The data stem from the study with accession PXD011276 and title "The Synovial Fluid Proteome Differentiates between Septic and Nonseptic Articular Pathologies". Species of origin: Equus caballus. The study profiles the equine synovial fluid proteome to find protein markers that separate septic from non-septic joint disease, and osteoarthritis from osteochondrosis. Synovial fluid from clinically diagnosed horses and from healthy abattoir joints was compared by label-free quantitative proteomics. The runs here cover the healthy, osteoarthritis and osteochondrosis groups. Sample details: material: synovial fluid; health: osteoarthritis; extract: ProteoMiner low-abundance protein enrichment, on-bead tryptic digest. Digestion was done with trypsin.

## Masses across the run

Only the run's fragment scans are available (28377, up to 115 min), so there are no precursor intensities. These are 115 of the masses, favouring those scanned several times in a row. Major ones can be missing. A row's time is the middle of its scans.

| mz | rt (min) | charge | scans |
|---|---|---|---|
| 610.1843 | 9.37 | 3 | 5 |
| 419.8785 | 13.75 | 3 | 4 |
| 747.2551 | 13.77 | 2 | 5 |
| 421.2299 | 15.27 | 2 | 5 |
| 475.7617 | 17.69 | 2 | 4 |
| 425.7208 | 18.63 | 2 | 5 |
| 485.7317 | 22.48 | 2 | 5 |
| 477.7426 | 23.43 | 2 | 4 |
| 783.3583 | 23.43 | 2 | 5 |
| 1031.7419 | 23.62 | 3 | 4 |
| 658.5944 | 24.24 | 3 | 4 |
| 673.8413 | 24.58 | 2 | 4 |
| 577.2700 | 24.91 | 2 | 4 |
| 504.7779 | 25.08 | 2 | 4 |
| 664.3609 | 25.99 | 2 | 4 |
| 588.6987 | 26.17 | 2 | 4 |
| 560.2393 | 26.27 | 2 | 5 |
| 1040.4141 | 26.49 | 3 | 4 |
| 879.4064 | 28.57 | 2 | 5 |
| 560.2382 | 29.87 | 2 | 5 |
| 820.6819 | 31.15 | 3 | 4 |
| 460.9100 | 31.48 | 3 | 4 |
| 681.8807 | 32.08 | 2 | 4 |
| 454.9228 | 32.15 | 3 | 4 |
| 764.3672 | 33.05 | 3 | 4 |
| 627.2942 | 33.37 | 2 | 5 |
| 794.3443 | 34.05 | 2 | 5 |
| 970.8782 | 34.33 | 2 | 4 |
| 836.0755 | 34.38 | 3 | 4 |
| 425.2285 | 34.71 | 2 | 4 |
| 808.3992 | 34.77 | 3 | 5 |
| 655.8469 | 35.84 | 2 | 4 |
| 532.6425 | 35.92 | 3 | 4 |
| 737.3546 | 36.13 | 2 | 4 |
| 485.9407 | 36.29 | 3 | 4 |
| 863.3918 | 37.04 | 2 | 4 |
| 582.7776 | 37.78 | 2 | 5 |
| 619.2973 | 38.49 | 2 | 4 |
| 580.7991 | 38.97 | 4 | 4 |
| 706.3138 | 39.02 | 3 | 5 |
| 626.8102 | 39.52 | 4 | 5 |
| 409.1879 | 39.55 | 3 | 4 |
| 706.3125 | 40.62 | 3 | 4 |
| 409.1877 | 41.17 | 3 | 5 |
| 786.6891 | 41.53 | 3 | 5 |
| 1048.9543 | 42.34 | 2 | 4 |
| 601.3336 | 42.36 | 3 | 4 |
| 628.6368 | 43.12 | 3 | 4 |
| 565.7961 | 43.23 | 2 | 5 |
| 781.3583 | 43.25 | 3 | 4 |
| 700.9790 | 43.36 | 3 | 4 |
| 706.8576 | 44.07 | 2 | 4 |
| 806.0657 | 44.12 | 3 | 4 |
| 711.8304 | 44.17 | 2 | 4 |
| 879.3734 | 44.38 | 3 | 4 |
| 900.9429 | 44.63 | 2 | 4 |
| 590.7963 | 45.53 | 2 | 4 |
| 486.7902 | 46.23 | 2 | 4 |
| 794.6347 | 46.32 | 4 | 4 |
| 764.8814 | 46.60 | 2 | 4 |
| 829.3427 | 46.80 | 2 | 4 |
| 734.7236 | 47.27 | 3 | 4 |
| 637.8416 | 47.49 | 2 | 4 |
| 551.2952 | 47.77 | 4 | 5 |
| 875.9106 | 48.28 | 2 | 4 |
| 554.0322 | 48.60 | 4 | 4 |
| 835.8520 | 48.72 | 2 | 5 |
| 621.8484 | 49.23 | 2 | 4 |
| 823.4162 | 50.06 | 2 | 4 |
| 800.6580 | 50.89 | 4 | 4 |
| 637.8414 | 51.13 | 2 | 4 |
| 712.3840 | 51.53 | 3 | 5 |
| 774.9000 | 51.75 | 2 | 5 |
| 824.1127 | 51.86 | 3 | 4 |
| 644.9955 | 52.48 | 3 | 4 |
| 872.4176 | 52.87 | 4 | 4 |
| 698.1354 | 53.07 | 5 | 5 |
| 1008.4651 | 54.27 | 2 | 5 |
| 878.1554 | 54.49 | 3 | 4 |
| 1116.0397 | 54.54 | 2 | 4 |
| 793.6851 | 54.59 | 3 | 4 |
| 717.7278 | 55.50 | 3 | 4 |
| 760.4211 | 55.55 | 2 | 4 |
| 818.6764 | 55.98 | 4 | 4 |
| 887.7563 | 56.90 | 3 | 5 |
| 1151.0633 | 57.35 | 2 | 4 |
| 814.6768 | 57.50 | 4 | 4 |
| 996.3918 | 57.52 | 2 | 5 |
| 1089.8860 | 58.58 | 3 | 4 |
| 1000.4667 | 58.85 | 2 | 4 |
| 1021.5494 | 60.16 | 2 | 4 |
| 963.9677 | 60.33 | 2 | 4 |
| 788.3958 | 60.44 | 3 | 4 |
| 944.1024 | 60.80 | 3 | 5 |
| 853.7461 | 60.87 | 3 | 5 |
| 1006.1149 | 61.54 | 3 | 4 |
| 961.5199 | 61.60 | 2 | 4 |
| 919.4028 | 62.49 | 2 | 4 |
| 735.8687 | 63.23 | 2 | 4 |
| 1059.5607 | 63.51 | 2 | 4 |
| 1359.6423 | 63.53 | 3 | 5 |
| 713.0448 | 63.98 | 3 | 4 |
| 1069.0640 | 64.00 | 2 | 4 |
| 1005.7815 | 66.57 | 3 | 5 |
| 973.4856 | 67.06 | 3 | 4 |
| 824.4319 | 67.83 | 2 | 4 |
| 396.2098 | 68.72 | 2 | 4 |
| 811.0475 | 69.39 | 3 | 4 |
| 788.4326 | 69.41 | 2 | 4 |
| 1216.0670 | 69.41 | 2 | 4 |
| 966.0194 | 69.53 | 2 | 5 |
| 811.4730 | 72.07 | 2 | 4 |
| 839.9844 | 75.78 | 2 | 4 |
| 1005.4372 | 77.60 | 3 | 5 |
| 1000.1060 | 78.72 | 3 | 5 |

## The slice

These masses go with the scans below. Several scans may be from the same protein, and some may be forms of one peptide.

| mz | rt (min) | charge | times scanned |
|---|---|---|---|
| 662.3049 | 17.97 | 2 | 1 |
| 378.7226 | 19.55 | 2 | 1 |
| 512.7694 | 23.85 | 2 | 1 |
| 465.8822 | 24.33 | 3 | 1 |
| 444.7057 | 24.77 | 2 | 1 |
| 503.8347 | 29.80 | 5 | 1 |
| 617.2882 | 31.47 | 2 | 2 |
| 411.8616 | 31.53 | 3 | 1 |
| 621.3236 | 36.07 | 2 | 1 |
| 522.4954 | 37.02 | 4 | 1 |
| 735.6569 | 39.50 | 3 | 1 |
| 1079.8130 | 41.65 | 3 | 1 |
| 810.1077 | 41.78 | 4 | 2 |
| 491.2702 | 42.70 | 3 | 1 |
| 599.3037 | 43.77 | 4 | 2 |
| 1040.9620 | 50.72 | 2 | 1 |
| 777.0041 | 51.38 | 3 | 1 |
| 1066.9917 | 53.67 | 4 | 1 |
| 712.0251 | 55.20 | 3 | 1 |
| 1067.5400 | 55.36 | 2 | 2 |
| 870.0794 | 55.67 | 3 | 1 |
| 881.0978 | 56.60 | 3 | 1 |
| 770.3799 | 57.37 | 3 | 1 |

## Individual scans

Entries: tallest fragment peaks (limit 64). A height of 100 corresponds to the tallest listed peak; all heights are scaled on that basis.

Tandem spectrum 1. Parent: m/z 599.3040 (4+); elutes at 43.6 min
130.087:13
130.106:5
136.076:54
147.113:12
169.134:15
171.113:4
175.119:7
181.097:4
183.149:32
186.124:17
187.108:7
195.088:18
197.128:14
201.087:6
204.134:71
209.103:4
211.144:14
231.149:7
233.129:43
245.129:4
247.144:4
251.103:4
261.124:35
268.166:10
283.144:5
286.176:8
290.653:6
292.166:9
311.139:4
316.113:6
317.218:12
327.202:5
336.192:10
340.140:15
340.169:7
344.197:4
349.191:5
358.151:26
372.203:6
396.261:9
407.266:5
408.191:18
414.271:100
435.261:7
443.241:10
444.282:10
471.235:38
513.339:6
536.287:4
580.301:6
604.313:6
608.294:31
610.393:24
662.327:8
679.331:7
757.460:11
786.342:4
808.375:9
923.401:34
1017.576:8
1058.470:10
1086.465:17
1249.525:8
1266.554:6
Marked peaks: y1-NH3 130.087; imm. Y 136.076; y1 147.113; int. PV-CO 169.134; int. IG 171.113; int. PI-CO 183.149; y2-H2O 186.124; y2-NH3 187.108; b2 195.088; int. PV 197.128; int. AE 201.087; y2 204.134; int. HA 209.103; int. PI 211.144; int. PY-CO 233.129; int. FP 245.129; int. PY 261.124; int. PIG 268.166; int. YF-CO 283.144; int. YK 292.166; int. YF 311.139; int. AED 316.113; y3 317.218; b3-H2O 340.140; b6^2 340.169; int. FPV 344.197; b3 358.151; y4-H2O 396.261; int. PVPI 407.266; int. PYF 408.191; y4 414.271; a4 443.241; b4 471.235; y5 513.339; int. KPYF 536.287; a5 580.301; int. PYFPV 604.313; b5 608.294; y6 610.393; b6 679.331; y7 757.460; b7 808.375; b8 923.401; y9 1017.576; a9 1058.470; b9 1086.465; b10 1249.525
Putative peptide: HGYLHAEDYYKPYFPVPIGK
How sure: confident
Competing matches: none
From: Complement factor H (CFH, F7E3H8)

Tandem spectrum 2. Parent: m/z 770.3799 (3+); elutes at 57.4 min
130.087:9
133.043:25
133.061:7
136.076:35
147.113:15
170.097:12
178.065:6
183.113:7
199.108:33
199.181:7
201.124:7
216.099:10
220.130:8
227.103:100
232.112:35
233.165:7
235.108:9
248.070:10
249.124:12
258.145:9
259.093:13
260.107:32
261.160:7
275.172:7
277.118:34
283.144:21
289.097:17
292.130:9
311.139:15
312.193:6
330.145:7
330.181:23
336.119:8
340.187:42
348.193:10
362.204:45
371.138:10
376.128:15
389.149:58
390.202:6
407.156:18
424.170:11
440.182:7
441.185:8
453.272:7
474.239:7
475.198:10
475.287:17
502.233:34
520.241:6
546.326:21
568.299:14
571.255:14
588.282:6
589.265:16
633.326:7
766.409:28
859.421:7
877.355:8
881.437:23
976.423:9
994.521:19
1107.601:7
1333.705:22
Marked peaks: y1-NH3 130.087; a1 133.043; imm. Y 136.076; y1 147.113; int. IS-H2O 183.113; int. PE-CO 199.108; int. IS 201.124; int. SQ 216.099; int. PE 227.103; a2 232.112; int. YA 235.108; int. SC[Carbamidomethyl] 248.070; y2-NH3 258.145; b2 260.107; y2 275.172; int. C[Carbamidomethyl]Q 289.097; int. GYA 292.130; int. N[Deamidated]GY 336.119; int. PEI 340.187; int. YAI 348.193; y3 362.204; b3-H2O 371.138; int. SC[Carbamidomethyl]Q 376.128; b3 389.149; int. N[Deamidated]GYA 407.156; int. PEIL 453.272; a4 474.239; int. SC[Carbamidomethyl]QV 475.198; y4 475.287; b4 502.233; y5 546.326; int. PEILN[Deamidated] 568.299; b5-H2O 571.255; b5 589.265; y7 766.409; b7 877.355; y8 881.437; b8 976.423; y9 994.521; y10 1107.601; y12 1333.705
Putative peptide: C[Carbamidomethyl]VEISC[Carbamidomethyl]QVPEILN[Deamidated]GYAISQK
How sure: confident
Competing matches: none
From: Complement factor H (CFH, F7E3H8)

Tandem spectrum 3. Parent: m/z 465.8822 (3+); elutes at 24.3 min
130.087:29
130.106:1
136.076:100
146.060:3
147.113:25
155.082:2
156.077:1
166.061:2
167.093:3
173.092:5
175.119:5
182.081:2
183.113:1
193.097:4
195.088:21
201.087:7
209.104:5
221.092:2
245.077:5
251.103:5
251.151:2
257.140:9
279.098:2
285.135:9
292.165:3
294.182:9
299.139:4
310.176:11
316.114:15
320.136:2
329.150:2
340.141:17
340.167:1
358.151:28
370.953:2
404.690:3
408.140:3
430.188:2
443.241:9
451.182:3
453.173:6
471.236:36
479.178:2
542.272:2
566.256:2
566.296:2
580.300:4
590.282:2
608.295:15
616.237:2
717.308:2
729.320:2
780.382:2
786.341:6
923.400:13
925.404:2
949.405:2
Compared with scan 1, the neutral mass is about 998.56 Da lighter. The peaks in common include scan 1's b2, b3, b4, b5, b6^2, b8 and y1.
Marked peaks: y1-NH3 130.087; imm. Y 136.076; y1 147.113; a2 167.093; int. AE-CO 173.092; int. GY-CO 193.097; b2 195.088; int. AE 201.087; int. HA 209.104; int. GY 221.092; int. ED 245.077; int. DY-CO 251.103; int. LH 251.151; int. DY 279.098; y2-H2O 292.165; y2 310.176; int. AED 316.114; b3-H2O 340.141; b6^2 340.167; b3 358.151; b7^2 404.690; int. EDY 408.140; a4 443.241; int. HAED 453.173; b4 471.236; int. AEDY 479.178; a5 580.300; b5-H2O 590.282; b5 608.295; y5 717.308; b8 923.400; y7 925.404
Putative peptide: HGYLHAEDYYK
How sure: confident
Competing matches: none
From: Complement factor H (CFH, F7E3H8)

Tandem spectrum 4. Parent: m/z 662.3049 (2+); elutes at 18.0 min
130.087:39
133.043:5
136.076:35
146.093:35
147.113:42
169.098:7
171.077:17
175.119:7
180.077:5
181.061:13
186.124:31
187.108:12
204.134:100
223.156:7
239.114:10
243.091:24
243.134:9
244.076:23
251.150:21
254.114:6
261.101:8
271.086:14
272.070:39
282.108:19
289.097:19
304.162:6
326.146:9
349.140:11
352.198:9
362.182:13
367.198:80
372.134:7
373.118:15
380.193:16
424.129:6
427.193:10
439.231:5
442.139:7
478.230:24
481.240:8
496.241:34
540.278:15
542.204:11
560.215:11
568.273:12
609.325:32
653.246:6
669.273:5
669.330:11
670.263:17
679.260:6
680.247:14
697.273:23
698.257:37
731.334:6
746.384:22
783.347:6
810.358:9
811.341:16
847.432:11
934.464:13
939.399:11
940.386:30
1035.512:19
Marked peaks: y1-NH3 130.087; imm. C(cam) 133.043; imm. Y 136.076; y1 147.113; y2-H2O 186.124; y2-NH3 187.108; y2 204.134; int. HL-CO 223.156; int. TH 239.114; int. LE 243.134; int. HL 251.150; a2 261.101; b2-H2O 271.086; b2-NH3 272.070; b2 289.097; int. STH 326.146; b6-H2O^2 349.140; int. THL 352.198; int. HLE-H2O 362.182; y3 367.198; b3-H2O 372.134; b3-NH3 373.118; int. HLE 380.193; int. TSTH 427.193; int. STHL 439.231; y4-H2O 478.230; int. THLE 481.240; y4 496.241; b5-H2O 560.215; y5 609.325; b6-H2O 697.273; b6-NH3 698.257; y6 746.384; b7-H2O 810.358; b7-NH3 811.341; y7 847.432; y8 934.464; b8-H2O 939.399; b8-NH3 940.386; y9 1035.512
Putative peptide: QC[Carbamidomethyl]TSTHLEYGK
How sure: confident
Competing matches: none
From: Complement factor H (CFH, F7E3H8)

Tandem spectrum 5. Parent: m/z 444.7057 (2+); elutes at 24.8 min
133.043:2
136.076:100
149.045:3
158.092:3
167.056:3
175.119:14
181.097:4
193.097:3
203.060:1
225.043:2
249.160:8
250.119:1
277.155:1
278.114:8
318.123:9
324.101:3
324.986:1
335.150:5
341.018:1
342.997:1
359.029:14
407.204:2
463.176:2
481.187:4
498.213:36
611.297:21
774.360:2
Marked peaks: imm. C(cam) 133.043; imm. Y 136.076; y1-NH3 158.092; y1 175.119; int. YI-CO 249.160; a3 250.119; int. YI 277.155; b3 278.114; y2-NH3 318.123; int. YC[Carbamidomethyl] 324.101; y2 335.150; y3-NH3 481.187; y3 498.213; y4 611.297; y5 774.360
Putative peptide: GGYIYC[Carbamidomethyl]R
How sure: confident
Competing matches: none
From: Complement factor H (CFH, F7E3H8)

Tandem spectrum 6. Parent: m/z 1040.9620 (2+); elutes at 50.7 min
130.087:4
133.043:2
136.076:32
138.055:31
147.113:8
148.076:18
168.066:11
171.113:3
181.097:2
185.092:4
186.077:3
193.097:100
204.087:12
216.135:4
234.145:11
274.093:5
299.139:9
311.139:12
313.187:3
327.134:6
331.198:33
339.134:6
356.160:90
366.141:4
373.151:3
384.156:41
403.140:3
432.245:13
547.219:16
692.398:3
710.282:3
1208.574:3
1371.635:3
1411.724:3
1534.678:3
Marked peaks: y1-NH3 130.087; imm. C(cam) 133.043; imm. Y 136.076; y1 147.113; int. PS 185.092; a1 193.097; y2-H2O 216.135; y2 234.145; int. YY-CO 299.139; y3-H2O 313.187; int. YY 327.134; y3 331.198; a2 356.160; b2-H2O 366.141; b2 384.156; int. C[Carbamidomethyl]NQ 403.140; y4 432.245; b3 547.219; y6 692.398; b4 710.282; y10 1208.574; y11 1371.635
Putative peptide: [Carbamidomethyl]-YYYYYC[Carbamidomethyl]NQNFLTPSK
How sure: leaning
Competing matches: none
From: Complement factor H (CFH, F7E3H8), if the peptide is right

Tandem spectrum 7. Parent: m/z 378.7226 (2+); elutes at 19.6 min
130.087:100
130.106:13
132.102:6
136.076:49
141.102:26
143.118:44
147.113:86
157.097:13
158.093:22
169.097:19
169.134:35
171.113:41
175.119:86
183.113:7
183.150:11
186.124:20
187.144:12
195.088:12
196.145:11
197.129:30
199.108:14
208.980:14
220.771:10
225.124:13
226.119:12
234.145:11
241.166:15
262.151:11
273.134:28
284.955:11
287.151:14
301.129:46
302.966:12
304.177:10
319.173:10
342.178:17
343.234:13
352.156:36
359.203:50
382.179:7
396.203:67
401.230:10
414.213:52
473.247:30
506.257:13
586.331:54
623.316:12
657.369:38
Marked peaks: a2 143.118; y1-NH3 158.093; b2 171.113; y1 175.119; y2 262.151; y3-NH3 342.178; y3 359.203; y4 473.247; y5 586.331; y6 657.369
Putative peptide: VALNPSR
How sure: confident
Competing matches: none
From: Complement factor H (CFH, F7E3H8)

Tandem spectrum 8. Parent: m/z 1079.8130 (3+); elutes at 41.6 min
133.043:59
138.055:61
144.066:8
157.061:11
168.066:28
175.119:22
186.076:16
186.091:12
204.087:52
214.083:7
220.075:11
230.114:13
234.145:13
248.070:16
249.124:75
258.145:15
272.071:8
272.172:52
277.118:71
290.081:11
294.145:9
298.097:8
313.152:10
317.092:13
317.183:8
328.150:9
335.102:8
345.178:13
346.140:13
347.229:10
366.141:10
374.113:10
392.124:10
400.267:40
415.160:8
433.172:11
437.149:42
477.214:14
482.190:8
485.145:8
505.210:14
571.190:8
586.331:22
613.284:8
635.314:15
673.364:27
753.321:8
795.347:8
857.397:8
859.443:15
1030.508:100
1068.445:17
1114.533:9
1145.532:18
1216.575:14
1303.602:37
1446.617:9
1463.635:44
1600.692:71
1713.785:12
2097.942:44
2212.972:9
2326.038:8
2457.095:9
Marked peaks: imm. C(cam) 133.043; y1 175.119; int. C[Carbamidomethyl]S-CO 220.075; int. C[Carbamidomethyl]S 248.070; a2 249.124; int. EK 258.145; int. EC[Carbamidomethyl]-H2O 272.071; y2 272.172; b2 277.118; int. EC[Carbamidomethyl] 290.081; int. HC[Carbamidomethyl] 298.097; int. C[Carbamidomethyl]SS-H2O 317.092; int. PTE 328.150; int. C[Carbamidomethyl]SS 335.102; int. SSGL 345.178; int. C[Carbamidomethyl]SSG 392.124; y3 400.267; b3 437.149; y5 586.331; y6 673.364; y15^2 857.397; y7 859.443; y9 1030.508; y10 1145.532; y11 1216.575; y12 1303.602; y13-NH3 1446.617; y13 1463.635; y14 1600.692; y15 1713.785; y19 2097.942; y20 2212.972; y21 2326.038; y22 2457.095
Putative peptide: FEC[Carbamidomethyl]SSGLMLDGPTEIHC[Carbamidomethyl]SADGNWSGEKPR
How sure: fairly confident
Competing matches: none
From: Complement factor H (CFH, F7E3H8)

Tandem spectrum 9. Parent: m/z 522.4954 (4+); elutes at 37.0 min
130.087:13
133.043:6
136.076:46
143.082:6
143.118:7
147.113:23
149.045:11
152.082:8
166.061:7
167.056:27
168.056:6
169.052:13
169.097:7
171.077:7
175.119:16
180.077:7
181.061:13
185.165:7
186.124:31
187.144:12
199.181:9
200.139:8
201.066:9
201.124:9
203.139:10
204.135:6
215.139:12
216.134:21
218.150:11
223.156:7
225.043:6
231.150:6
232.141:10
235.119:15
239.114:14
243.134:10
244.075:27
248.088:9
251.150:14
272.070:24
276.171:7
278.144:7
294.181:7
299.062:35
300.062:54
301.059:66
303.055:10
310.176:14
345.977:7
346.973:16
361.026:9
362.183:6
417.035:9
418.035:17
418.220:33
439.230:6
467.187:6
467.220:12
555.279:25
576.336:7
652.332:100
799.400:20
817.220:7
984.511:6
Marked peaks: imm. C(cam) 133.043; imm. Y 136.076; y1 175.119; y2 232.141; a2 244.075; b2 272.070; y4^2 278.144; y3 418.220; int. STHL 439.230; y4 555.279; y5 652.332; y6 799.400; y8 984.511
Putative peptide: [Gln->pyro-Glu]-QC[Carbamidomethyl]TSTHLEYGKFPHWGR
How sure: confident
Competing matches: none
From: Complement factor H (CFH, F7E3H8)

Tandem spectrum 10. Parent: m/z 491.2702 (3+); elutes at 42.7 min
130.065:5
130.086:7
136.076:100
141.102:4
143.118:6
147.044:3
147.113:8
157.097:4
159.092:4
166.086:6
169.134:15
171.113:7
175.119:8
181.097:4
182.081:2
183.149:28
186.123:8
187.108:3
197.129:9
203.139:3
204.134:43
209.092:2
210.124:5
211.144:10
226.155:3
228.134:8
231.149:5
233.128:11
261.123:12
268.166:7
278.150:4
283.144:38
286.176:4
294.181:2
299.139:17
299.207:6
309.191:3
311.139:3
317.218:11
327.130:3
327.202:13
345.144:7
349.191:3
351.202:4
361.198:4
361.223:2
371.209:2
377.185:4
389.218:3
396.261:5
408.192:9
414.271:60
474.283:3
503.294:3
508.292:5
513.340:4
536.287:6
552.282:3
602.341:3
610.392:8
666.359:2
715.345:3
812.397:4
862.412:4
Relative to scan 1, this peptide measures about 922.40 Da lighter. Recurring here: scan 1's y1, y2, y3, y4, y5 and y6. Shifted by that mass: that scan's b10 to 327.130 (b2 here).
Marked peaks: y1-NH3 130.086; imm. Y 136.076; int. IG-CO 143.118; y1 147.113; int. PV-CO 169.134; int. IG 171.113; int. PI-CO 183.149; y2-H2O 186.123; y2-NH3 187.108; int. PV 197.129; y2 204.134; int. PI 211.144; int. KP 226.155; int. PY-CO 233.128; int. PY 261.123; int. PIG 268.166; int. YF-CO 283.144; int. PVP 294.181; a2 299.139; y3-H2O 299.207; int. YF 311.139; y3 317.218; b2 327.130; int. YKP 389.218; y4-H2O 396.261; int. PYF 408.192; y4 414.271; y5 513.340; int. KPYF 536.287; b4 552.282; y6 610.392; b5 715.345; b6 862.412
Putative peptide: YYKPYFPVPIGK
How sure: confident
Competing matches: none
From: Complement factor H (CFH, F7E3H8)

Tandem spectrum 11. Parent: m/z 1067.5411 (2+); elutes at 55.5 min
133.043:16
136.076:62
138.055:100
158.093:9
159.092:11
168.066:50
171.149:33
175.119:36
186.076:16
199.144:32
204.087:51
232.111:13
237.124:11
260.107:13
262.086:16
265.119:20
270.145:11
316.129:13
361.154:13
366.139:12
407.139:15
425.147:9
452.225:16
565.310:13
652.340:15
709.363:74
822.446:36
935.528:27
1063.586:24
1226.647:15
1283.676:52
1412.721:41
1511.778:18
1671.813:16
Marked peaks: imm. C(cam) 133.043; imm. Y 136.076; y1-NH3 158.093; a2 171.149; y1 175.119; b2 199.144; int. C[Carbamidomethyl]V-CO 232.111; int. YT-CO 237.124; int. C[Carbamidomethyl]V 260.107; int. TC[Carbamidomethyl] 262.086; int. YT 265.119; int. TC[Carbamidomethyl]V 361.154; int. YTC[Carbamidomethyl]-H2O 407.139; int. YTC[Carbamidomethyl] 425.147; y3 452.225; y4 565.310; y5 652.340; y6 709.363; y7 822.446; y8 935.528; y9 1063.586; y10 1226.647; y11 1283.676; y12 1412.721; y13 1511.778; y14 1671.813
Putative peptide: VVYTC[Carbamidomethyl]VEGYQLIGSINYR
How sure: confident
Competing matches: none
From: Complement factor H (CFH, F7E3H8)

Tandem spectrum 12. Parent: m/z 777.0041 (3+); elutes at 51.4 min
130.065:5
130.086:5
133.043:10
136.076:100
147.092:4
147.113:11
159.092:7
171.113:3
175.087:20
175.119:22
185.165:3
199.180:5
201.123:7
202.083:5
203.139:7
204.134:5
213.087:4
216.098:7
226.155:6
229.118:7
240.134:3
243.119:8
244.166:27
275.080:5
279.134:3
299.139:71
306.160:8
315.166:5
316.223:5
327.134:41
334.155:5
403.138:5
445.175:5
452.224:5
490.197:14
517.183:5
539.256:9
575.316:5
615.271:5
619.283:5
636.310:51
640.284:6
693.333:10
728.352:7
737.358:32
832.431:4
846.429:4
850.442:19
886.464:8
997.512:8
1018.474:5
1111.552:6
Marked peaks: imm. C(cam) 133.043; imm. Y 136.076; y1 175.119; int. SN 202.083; int. C[Carbamidomethyl]N 275.080; a2 299.139; b2 327.134; int. C[Carbamidomethyl]NQ 403.138; y3 452.224; b3 490.197; int. C[Carbamidomethyl]NQN 517.183; y4 539.256; y5-NH3 619.283; y5 636.310; y6 737.358; y7-H2O 832.431; y7 850.442; y8 997.512; y9 1111.552
Putative peptide: YYYYYC[Carbamidomethyl]NQNFLTPSNYR
How sure: confident
Competing matches: none
From: a variant or close relative of Complement factor H (CFH, F7E3H8)

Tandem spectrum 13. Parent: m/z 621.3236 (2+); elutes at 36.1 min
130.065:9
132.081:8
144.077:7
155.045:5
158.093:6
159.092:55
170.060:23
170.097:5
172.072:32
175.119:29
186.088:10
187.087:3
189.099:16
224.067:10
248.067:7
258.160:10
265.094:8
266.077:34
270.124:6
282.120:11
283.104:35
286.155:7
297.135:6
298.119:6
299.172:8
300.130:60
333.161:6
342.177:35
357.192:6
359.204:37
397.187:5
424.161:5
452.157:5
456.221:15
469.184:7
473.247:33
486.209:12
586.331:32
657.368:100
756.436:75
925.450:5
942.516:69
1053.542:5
Compared with scan 7, the neutral mass is about 485.20 Da heavier. Recurring here: that scan's y1, y3, y4, y5 and y6.
Marked peaks: a2 144.077; b2-NH3 155.045; y1-NH3 158.093; imm. W 159.092; b2 172.072; y1 175.119; int. GQ 186.088; int. WV-CO 258.160; b3-H2O 282.120; b3-NH3 283.104; int. WV 286.155; int. ALN 299.172; b3 300.130; y3-NH3 342.177; int. WVA 357.192; y3 359.204; y4-NH3 456.221; b4-NH3 469.184; y4 473.247; b4 486.209; y5 586.331; y6 657.368; y7 756.436; y8 942.516; y9-NH3 1053.542
Putative peptide: NGQWVALNPSR
How sure: confident
Competing matches: none
From: Complement factor H (CFH, F7E3H8)

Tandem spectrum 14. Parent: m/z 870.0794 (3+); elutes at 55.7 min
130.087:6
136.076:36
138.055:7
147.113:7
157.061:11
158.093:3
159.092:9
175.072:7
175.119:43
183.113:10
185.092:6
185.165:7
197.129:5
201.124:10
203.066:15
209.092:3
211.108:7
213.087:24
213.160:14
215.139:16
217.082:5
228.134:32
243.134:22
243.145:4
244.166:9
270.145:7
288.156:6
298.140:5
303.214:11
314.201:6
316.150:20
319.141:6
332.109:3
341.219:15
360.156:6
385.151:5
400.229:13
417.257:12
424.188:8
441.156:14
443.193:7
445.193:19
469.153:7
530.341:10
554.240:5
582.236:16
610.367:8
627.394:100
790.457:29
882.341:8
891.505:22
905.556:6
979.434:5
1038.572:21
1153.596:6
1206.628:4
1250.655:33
Marked peaks: imm. Y 136.076; y1-NH3 158.093; a2 175.072; y1 175.119; int. IS-H2O 183.113; int. PD-CO 185.092; int. IS 201.124; b2 203.066; int. PD 213.087; int. IE-CO 215.139; int. SE 217.082; int. LN 228.134; int. IE 243.134; int. NK 243.145; a3 288.156; b3-H2O 298.140; y2 303.214; y5^2 314.201; b3 316.150; int. NGF 319.141; int. PDF 360.156; y3-NH3 400.229; y3 417.257; a4 441.156; b4 469.153; y4 530.341; a5 554.240; b5 582.236; y5-NH3 610.367; y5 627.394; y6 790.457; b8 882.341; y7 891.505; y8 1038.572; y9 1153.596; y10 1250.655
Putative peptide: SDIEIENGFISEPDFTYPLNKR with an aluminium ion in place of three protons (+23.958 Da); the site is not settled
How sure: fairly confident
Competing matches: none
From: Complement factor H (CFH, F7E3H8)

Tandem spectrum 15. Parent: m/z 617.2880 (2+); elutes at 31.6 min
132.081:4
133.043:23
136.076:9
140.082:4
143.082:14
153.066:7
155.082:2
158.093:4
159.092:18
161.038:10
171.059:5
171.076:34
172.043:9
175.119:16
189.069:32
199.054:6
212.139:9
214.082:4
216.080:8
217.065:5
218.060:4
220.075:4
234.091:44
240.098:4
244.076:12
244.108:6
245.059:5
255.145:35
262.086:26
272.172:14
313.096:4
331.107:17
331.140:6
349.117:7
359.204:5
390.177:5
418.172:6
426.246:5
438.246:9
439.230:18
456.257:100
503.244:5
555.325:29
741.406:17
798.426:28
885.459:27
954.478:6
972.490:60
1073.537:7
Marked peaks: a1 133.043; y1-NH3 158.093; imm. W 159.092; y1 175.119; a2 234.091; b2-H2O 244.076; int. GW 244.108; y2-NH3 255.145; b2 262.086; y2 272.172; b3-H2O 331.107; int. SGW 331.140; b3 349.117; y3 359.204; int. SSGW 418.172; y4-H2O 438.246; y4-NH3 439.230; y4 456.257; y5 555.325; y6 741.406; y7 798.426; y8 885.459; y9-H2O 954.478; y9 972.490; y10 1073.537
Putative peptide: C[Carbamidomethyl]TSSGWVPSPR
How sure: confident
Competing matches: none
From: Complement factor H (CFH, F7E3H8)

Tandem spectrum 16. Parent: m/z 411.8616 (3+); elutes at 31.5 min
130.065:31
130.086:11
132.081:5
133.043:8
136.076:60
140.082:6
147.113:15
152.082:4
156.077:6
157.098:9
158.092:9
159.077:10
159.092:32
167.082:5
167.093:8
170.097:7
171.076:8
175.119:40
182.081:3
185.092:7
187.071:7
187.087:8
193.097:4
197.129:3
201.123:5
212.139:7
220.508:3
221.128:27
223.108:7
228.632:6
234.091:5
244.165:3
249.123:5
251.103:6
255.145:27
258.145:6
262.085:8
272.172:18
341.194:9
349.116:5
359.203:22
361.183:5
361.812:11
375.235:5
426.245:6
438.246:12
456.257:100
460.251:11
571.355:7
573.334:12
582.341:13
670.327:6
The same neutral mass as scan 15, at another charge and at about the same time. Recurring here: scan 15's b2, b3, y1, y2, y3 and y4.
Marked peaks: a1 133.043; int. PS-CO 157.098; y1-NH3 158.092; imm. W 159.092; int. PS-H2O 167.082; y1 175.119; int. PS 185.092; int. VP 197.129; y4^2 228.632; a2 234.091; y2-NH3 255.145; b2 262.085; y2 272.172; y3-H2O 341.194; b3 349.116; y3 359.203; y4-H2O 438.246; y4 456.257
Putative peptide: C[Carbamidomethyl]TSSGWVPSPR
How sure: confident
Competing matches: none
From: Complement factor H (CFH, F7E3H8)

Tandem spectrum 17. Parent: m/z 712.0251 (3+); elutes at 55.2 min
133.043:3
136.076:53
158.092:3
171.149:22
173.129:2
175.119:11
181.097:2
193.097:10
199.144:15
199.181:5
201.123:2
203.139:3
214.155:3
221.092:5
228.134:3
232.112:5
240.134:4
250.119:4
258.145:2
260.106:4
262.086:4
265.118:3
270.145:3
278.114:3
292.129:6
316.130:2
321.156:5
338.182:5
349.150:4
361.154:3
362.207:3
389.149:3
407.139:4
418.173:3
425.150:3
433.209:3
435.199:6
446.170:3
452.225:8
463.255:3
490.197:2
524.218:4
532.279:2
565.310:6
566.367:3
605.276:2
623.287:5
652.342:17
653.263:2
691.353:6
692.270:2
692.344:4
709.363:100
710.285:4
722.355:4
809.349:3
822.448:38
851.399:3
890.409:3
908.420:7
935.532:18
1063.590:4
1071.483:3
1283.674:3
Same neutral mass as scan 11, in a different charge state and at about the same time. Recurring here: scan 11's y3, y4, y5, y6, y7, y8, y9 and y11.
Marked peaks: imm. C(cam) 133.043; imm. Y 136.076; y1-NH3 158.092; a2 171.149; int. SI-CO 173.129; y1 175.119; int. GY-CO 193.097; b2 199.144; int. SI 201.123; int. GY 221.092; int. IN 228.134; int. C[Carbamidomethyl]V-CO 232.112; int. IGS-H2O 240.134; int. NY-CO 250.119; int. IGS 258.145; int. C[Carbamidomethyl]V 260.106; int. TC[Carbamidomethyl] 262.086; int. YT 265.118; int. NY 278.114; int. YQ 292.129; y2-NH3 321.156; y2 338.182; int. GYQ 349.150; int. TC[Carbamidomethyl]V 361.154; b3 362.207; int. C[Carbamidomethyl]VE 389.149; int. YTC[Carbamidomethyl]-H2O 407.139; int. YTC[Carbamidomethyl] 425.150; y3-NH3 435.199; int. C[Carbamidomethyl]VEG 446.170; y3 452.225; b4 463.255; int. TC[Carbamidomethyl]VE 490.197; int. VYTC[Carbamidomethyl] 524.218; y4 565.310; b5-H2O 605.276; b5 623.287; y5 652.342; y6-H2O 691.353; y6-NH3 692.344; y6 709.363; b6 722.355; y7 822.448; b7 851.399; b8-H2O 890.409; b8 908.420; y8 935.532; y9 1063.590; b9 1071.483; y11 1283.674
Putative peptide: VVYTC[Carbamidomethyl]VEGYQLIGSINYR
How sure: confident
Competing matches: none
From: Complement factor H (CFH, F7E3H8)

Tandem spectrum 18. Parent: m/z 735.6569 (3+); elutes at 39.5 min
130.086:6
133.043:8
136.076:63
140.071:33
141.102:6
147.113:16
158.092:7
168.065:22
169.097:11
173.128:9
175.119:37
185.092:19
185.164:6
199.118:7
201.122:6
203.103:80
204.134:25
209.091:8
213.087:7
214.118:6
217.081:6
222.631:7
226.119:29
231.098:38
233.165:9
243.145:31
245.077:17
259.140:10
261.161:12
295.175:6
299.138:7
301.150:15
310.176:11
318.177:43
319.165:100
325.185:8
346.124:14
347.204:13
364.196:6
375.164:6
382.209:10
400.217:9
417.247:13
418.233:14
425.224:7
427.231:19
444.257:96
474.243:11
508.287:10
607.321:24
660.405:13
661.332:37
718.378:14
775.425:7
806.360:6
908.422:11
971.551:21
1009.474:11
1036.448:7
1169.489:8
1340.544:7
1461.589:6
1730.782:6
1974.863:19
Marked peaks: imm. C(cam) 133.043; imm. Y 136.076; int. PA-CO 141.102; y1-NH3 158.092; int. PA 169.097; y1 175.119; a2 203.103; b2-H2O 213.087; y4-NH3^2 214.118; int. ED-CO 217.081; y4^2 222.631; b2 231.098; int. ED 245.077; y2-NH3 259.140; b3 346.124; y3 347.204; y4-NH3 427.231; y4 444.257; y5 607.321; y8 908.422; y9 1009.474; b8 1036.448; y10 1169.489; y14 1730.782; y16 1974.863
Putative peptide: TEDEIRYEC[Carbamidomethyl]TN[Ammonia-loss]GFYPATR
How sure: leaning
Competing matches: none
From: Complement factor H (CFH, F7E3H8), if the peptide is right

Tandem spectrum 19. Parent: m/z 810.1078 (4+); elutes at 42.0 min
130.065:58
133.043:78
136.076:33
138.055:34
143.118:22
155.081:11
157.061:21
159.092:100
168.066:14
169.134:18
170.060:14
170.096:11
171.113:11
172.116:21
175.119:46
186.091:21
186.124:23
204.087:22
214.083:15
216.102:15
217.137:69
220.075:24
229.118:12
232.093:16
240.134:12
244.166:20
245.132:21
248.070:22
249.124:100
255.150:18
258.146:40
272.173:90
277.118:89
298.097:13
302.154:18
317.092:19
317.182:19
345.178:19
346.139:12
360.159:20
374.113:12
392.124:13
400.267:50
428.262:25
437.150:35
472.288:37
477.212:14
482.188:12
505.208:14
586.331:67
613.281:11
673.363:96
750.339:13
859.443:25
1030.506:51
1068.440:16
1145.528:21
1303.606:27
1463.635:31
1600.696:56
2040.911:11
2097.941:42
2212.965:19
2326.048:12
Same neutral mass as scan 8, at another charge and at about the same time. Shared peaks include scan 8's y9, y10, y12, y13, y14, y19, y20 and y21.
Marked peaks: imm. C(cam) 133.043; int. GL-CO 143.118; int. GP 155.081; imm. W 159.092; int. GL 171.113; y1 175.119; int. SSG-H2O 214.083; int. LM-CO 217.137; int. C[Carbamidomethyl]S-CO 220.075; int. LD 229.118; int. SSG 232.093; int. EK-H2O 240.134; int. LM 245.132; int. C[Carbamidomethyl]S 248.070; a2 249.124; int. EK 258.146; y2 272.173; b2 277.118; int. HC[Carbamidomethyl] 298.097; int. GLM 302.154; int. SSGL 345.178; int. MLD 360.159; int. C[Carbamidomethyl]SSG 392.124; y3 400.267; b3 437.150; y5 586.331; y6 673.363; y7 859.443; y9 1030.506; y10 1145.528; y12 1303.606; y13 1463.635; y14 1600.696; y18 2040.911; y19 2097.941; y20 2212.965; y21 2326.048
Putative peptide: FEC[Carbamidomethyl]SSGLMLDGPTEIHC[Carbamidomethyl]SADGNWSGEKPR
How sure: confident
Competing matches: none
From: Complement factor H (CFH, F7E3H8)

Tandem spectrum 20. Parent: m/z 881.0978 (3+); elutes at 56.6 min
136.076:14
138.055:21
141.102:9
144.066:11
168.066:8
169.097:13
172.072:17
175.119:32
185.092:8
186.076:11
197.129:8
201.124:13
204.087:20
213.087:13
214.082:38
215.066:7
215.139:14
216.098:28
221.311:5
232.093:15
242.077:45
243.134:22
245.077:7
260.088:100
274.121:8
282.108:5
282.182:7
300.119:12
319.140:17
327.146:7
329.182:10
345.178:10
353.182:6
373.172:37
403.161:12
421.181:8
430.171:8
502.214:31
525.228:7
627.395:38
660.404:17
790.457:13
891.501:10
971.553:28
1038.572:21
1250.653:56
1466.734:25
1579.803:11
Against scan 14, this peptide measures about 33.06 Da heavier. The peaks in common include scan 14's y1, y5, y6, y7, y8 and y10. Moved by the same mass: scan 14's b4 to 502.214.
Marked peaks: imm. Y 136.076; int. NG 172.072; y1 175.119; int. PD-CO 185.092; int. IS 201.124; int. PD 213.087; int. IE-CO 215.139; a2 232.093; b2-H2O 242.077; int. IE 243.134; b2 260.088; int. NGF 319.140; a3 345.178; b3 373.172; b4 502.214; y5 627.395; y6 790.457; y7 891.501; y8 1038.572; y10 1250.653; y12 1466.734; y13 1579.803
Putative peptide: [Carbamidomethyl]-SDIEIENGFISEPDFTYPLNKR
How sure: leaning
Competing matches: none
From: Complement factor H (CFH, F7E3H8), if the peptide is right

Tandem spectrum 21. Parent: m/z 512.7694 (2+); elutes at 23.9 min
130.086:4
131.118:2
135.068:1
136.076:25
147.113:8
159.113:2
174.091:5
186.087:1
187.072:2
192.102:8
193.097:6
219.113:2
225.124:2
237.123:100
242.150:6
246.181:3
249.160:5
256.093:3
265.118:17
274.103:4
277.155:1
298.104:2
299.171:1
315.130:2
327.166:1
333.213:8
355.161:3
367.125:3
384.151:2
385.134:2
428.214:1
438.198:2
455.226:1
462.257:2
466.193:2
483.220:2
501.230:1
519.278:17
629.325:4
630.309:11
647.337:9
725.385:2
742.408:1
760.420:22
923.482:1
Marked peaks: y1-NH3 130.086; imm. Y 136.076; y1 147.113; int. QG 186.087; int. GE 187.072; a2 237.123; int. LQ 242.150; y2 246.181; int. YL-CO 249.160; int. GES-H2O 256.093; b2 265.118; int. GES 274.103; int. YL 277.155; int. LQG 299.171; int. QGE 315.130; y3 333.213; int. LQGE 428.214; y4 462.257; y5 519.278; y6-H2O 629.325; y6-NH3 630.309; y6 647.337; y7-H2O 742.408; y7 760.420; y8 923.482
Putative peptide: TYLQGESVK
How sure: confident
Competing matches: none
From: Complement factor H (CFH, F7E3H8)

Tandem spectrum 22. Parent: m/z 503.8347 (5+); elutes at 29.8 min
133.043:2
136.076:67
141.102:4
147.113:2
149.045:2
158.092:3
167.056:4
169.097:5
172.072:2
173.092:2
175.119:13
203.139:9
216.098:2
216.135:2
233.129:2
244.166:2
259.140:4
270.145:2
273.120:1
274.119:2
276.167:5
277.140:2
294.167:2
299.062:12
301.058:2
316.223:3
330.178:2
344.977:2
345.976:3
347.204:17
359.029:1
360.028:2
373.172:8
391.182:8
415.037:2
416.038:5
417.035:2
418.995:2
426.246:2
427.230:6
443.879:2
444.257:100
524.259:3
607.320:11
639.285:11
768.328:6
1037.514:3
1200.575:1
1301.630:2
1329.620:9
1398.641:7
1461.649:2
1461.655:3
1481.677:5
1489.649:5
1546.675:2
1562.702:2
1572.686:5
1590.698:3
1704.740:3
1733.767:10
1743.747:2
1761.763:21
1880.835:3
Marked peaks: imm. C(cam) 133.043; imm. Y 136.076; int. PA-CO 141.102; y1-NH3 158.092; int. PA 169.097; int. NG 172.072; int. AT 173.092; y1 175.119; int. TN 216.098; y2-NH3 259.140; int. PAT 270.145; int. TNG 273.120; y2 276.167; b2-NH3 277.140; b2 294.167; y3-NH3 330.178; y3 347.204; y4-H2O 426.246; y4-NH3 427.230; b10^3 443.879; y4 444.257; b4 524.259; y5 607.320; b5 639.285; b6 768.328; b8 1037.514; b9 1200.575; a10 1301.630; b10 1329.620; a11 1461.655; b11 1489.649; a12 1562.702; b12-H2O 1572.686; b12 1590.698; b13 1704.740; a14 1733.767; b14-H2O 1743.747; b14 1761.763
Putative peptide: HRTEDEIRYEC[Carbamidomethyl]TNGFYPATR
How sure: confident
Competing matches: none
From: Complement factor H (CFH, F7E3H8)

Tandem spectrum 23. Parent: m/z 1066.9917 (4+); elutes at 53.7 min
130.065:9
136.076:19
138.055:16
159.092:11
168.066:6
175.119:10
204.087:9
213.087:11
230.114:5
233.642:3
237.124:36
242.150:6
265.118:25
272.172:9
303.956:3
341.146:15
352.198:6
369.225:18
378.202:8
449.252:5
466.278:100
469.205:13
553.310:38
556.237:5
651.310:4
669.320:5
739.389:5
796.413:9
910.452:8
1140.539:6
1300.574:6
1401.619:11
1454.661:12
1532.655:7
Marked peaks: imm. Y 136.076; imm. W 159.092; y1 175.119; int. PD 213.087; y4^2 233.642; a2 237.124; int. LQ 242.150; b2 265.118; y2 272.172; int. PDQ 341.146; y3-NH3 352.198; y3 369.225; b3 378.202; y4-NH3 449.252; y4 466.278; int. PDQQ 469.205; y5 553.310; int. PDQQS 556.237; int. PDQQSL 669.320; y6 739.389; y7 796.413; y8 910.452; y10 1140.539; y11 1300.574; y12 1401.619; y13 1532.655
Putative peptide: TYLQGESVKVEC[Carbamidomethyl]YSGYSLPDQQSLMTC[Carbamidomethyl]TENGWSPPPR
How sure: fairly confident
Competing matches: none
From: Complement factor H (CFH, F7E3H8)

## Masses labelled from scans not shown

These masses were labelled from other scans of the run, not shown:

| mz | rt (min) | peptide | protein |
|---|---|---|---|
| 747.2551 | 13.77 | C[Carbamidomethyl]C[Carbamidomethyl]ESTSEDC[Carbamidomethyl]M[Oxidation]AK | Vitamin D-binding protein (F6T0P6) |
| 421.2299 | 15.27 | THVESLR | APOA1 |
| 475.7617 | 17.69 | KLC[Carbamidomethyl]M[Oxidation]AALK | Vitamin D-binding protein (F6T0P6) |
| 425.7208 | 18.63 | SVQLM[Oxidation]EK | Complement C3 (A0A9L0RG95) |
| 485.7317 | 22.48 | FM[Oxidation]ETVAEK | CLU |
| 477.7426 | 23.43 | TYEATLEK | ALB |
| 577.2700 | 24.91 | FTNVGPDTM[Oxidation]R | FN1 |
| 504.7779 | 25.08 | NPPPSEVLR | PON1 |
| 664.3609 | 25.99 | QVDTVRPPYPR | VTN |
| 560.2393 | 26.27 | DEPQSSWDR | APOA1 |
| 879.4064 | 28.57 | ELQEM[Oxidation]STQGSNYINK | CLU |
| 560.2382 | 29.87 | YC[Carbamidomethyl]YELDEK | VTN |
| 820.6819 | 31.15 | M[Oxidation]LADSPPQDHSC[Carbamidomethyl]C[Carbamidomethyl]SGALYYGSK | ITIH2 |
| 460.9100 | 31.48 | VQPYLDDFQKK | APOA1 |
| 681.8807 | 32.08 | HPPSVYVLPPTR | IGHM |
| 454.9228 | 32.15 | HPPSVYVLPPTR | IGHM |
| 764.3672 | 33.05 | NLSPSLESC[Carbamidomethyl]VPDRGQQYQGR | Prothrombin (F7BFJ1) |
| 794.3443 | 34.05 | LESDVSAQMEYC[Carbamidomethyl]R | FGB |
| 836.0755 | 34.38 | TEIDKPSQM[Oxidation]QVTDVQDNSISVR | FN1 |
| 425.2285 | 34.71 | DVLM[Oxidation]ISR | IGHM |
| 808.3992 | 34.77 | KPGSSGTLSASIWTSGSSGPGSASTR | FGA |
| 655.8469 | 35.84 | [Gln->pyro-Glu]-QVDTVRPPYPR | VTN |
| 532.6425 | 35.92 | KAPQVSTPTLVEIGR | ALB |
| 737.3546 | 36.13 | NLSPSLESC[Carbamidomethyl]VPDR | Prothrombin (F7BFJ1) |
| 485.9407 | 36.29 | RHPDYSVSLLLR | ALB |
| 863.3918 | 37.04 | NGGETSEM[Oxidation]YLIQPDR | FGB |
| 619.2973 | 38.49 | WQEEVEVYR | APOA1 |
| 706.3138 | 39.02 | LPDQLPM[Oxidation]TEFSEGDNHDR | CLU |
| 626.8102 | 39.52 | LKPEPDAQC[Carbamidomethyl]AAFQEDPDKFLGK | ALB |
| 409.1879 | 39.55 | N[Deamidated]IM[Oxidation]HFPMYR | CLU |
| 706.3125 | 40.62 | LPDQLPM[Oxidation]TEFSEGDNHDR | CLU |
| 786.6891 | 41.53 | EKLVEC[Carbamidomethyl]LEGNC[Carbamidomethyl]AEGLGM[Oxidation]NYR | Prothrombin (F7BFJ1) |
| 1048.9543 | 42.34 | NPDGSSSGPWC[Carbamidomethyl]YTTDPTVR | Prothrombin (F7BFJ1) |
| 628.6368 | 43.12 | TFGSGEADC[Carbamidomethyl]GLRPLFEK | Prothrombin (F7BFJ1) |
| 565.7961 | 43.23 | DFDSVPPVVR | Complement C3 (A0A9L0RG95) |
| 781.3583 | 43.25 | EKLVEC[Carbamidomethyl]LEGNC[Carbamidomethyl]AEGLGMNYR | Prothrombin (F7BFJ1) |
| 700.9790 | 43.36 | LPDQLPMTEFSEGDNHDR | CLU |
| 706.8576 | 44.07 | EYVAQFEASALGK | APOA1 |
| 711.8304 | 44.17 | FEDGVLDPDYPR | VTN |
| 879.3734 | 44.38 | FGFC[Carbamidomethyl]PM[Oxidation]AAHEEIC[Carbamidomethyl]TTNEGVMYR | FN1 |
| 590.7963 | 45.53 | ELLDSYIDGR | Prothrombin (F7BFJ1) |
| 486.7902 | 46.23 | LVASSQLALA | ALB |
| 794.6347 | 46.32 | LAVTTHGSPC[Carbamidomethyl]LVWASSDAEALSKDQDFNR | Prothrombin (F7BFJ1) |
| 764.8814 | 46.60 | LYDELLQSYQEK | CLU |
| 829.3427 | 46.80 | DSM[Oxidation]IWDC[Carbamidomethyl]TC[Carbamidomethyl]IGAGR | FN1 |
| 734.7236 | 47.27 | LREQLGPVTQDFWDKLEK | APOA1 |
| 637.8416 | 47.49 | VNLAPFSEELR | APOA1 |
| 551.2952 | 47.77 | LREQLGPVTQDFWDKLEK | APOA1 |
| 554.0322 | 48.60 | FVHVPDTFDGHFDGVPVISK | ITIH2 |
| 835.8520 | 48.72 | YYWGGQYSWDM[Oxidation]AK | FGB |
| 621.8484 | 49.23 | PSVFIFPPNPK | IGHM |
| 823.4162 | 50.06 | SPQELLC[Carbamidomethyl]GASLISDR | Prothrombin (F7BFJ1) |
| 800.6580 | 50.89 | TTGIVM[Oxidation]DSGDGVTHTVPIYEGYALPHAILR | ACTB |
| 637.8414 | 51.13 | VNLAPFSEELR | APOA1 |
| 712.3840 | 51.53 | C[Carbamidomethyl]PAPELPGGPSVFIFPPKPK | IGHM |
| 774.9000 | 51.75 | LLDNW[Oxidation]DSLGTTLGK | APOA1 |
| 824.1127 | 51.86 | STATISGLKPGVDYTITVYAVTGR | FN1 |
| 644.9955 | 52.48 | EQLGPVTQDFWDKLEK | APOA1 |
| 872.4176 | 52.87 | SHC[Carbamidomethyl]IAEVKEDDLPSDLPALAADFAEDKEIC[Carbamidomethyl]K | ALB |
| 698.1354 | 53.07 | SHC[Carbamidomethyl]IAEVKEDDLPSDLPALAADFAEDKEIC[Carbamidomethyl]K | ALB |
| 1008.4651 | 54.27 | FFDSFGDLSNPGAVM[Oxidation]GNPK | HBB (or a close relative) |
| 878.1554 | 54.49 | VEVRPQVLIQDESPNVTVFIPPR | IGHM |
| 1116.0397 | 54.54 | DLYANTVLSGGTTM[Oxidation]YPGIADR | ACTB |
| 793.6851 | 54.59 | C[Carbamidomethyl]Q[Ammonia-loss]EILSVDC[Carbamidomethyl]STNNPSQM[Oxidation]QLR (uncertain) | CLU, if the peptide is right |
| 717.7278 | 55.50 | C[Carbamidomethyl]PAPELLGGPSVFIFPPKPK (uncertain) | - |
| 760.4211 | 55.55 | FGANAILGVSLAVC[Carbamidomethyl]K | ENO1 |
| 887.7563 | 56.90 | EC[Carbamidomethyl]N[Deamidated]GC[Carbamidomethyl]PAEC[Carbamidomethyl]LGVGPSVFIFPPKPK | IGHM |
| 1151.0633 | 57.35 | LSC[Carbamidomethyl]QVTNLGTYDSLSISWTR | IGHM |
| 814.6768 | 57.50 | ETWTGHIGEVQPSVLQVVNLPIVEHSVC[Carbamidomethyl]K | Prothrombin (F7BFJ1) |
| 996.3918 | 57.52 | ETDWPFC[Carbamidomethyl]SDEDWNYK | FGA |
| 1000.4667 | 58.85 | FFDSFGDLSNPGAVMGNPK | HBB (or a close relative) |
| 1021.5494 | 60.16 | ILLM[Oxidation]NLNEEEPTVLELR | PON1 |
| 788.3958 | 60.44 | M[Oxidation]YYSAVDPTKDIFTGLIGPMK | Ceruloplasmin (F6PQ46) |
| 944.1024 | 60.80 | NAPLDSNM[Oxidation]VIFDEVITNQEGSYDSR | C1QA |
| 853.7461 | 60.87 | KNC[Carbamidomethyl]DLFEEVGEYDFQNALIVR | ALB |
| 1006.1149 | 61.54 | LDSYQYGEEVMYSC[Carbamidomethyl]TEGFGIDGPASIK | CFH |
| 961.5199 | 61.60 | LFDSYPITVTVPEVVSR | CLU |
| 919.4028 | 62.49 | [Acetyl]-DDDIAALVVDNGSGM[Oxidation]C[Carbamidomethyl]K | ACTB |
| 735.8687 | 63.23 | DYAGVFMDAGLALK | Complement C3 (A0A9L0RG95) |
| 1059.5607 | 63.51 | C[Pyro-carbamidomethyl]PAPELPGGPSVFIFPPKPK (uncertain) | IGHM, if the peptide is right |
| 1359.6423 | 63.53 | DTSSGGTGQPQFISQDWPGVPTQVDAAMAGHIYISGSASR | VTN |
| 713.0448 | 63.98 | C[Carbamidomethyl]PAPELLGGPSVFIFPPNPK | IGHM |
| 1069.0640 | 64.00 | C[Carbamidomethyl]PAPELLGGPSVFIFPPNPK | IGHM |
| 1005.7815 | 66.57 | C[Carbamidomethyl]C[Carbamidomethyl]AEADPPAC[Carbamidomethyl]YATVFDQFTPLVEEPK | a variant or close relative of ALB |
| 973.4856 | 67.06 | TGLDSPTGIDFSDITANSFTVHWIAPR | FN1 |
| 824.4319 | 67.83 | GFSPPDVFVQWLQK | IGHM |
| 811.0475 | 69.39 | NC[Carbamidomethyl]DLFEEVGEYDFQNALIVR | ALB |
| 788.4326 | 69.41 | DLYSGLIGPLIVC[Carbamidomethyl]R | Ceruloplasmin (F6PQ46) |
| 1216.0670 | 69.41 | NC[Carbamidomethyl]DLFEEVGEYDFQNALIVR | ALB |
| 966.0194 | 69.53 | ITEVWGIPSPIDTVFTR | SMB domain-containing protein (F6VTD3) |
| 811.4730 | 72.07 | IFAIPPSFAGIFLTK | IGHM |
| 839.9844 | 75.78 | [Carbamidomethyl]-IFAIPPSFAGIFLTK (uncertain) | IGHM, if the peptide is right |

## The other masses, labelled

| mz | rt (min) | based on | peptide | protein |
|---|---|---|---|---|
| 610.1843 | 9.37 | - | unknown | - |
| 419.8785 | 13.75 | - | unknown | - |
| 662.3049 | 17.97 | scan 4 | QC[Carbamidomethyl]TSTHLEYGK | CFH |
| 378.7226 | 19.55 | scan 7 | VALNPSR | CFH |
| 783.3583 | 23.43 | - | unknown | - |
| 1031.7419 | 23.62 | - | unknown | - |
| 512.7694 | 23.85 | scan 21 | TYLQGESVK | CFH |
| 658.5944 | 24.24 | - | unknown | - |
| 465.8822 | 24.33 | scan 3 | HGYLHAEDYYK | CFH |
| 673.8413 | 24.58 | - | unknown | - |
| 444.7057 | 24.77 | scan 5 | GGYIYC[Carbamidomethyl]R | CFH |
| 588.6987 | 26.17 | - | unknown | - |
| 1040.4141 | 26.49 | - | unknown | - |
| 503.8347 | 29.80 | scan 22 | HRTEDEIRYEC[Carbamidomethyl]TNGFYPATR | CFH |
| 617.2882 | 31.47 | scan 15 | C[Carbamidomethyl]TSSGWVPSPR | CFH |
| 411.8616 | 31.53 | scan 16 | C[Carbamidomethyl]TSSGWVPSPR | CFH |
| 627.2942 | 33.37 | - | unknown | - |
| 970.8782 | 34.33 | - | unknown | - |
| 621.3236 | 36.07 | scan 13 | NGQWVALNPSR | CFH |
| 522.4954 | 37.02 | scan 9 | [Gln->pyro-Glu]-QC[Carbamidomethyl]TSTHLEYGKFPHWGR | CFH |
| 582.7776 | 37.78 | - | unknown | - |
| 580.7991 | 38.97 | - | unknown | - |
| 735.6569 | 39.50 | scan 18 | TEDEIRYEC[Carbamidomethyl]TN[Ammonia-loss]GFYPATR (uncertain) | CFH, if the peptide is right |
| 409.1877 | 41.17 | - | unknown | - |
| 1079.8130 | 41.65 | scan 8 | FEC[Carbamidomethyl]SSGLMLDGPTEIHC[Carbamidomethyl]SADGNWSGEKPR | CFH |
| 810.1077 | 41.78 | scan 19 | FEC[Carbamidomethyl]SSGLMLDGPTEIHC[Carbamidomethyl]SADGNWSGEKPR | CFH |
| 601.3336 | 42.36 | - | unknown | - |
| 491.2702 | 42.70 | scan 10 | YYKPYFPVPIGK | CFH |
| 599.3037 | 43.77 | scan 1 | HGYLHAEDYYKPYFPVPIGK | CFH |
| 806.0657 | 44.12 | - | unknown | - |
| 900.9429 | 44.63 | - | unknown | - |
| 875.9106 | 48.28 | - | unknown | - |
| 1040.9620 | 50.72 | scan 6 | [Carbamidomethyl]-YYYYYC[Carbamidomethyl]NQNFLTPSK (uncertain) | CFH, if the peptide is right |
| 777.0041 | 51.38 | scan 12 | YYYYYC[Carbamidomethyl]NQNFLTPSNYR | a variant or close relative of CFH |
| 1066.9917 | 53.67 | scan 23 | TYLQGESVKVEC[Carbamidomethyl]YSGYSLPDQQSLMTC[Carbamidomethyl]TENGWSPPPR | CFH |
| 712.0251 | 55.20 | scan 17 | VVYTC[Carbamidomethyl]VEGYQLIGSINYR | CFH |
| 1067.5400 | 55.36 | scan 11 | VVYTC[Carbamidomethyl]VEGYQLIGSINYR | CFH |
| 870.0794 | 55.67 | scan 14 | SDIEIENGFISEPDFTYPLNKR, carrying an aluminium ion in place of three protons (+23.958 Da) at an undetermined site | CFH |
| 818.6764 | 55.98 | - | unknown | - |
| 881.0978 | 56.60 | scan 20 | [Carbamidomethyl]-SDIEIENGFISEPDFTYPLNKR (uncertain) | CFH, if the peptide is right |
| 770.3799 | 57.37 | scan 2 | C[Carbamidomethyl]VEISC[Carbamidomethyl]QVPEILN[Deamidated]GYAISQK | CFH |
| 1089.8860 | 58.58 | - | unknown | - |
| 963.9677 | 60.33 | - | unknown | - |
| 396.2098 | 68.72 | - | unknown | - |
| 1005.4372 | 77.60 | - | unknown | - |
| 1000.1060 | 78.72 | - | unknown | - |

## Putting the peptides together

- Scans 1, 2, 3, 4, 5, 7, 8, 9, 10, 11, 12, 13, 14, 15, 16, 17, 19, 21, 22 and 23: 17 peptides of Complement factor H (CFH, F7E3H8) or of its close relatives. Scans 6, 18 and 20 may belong here too.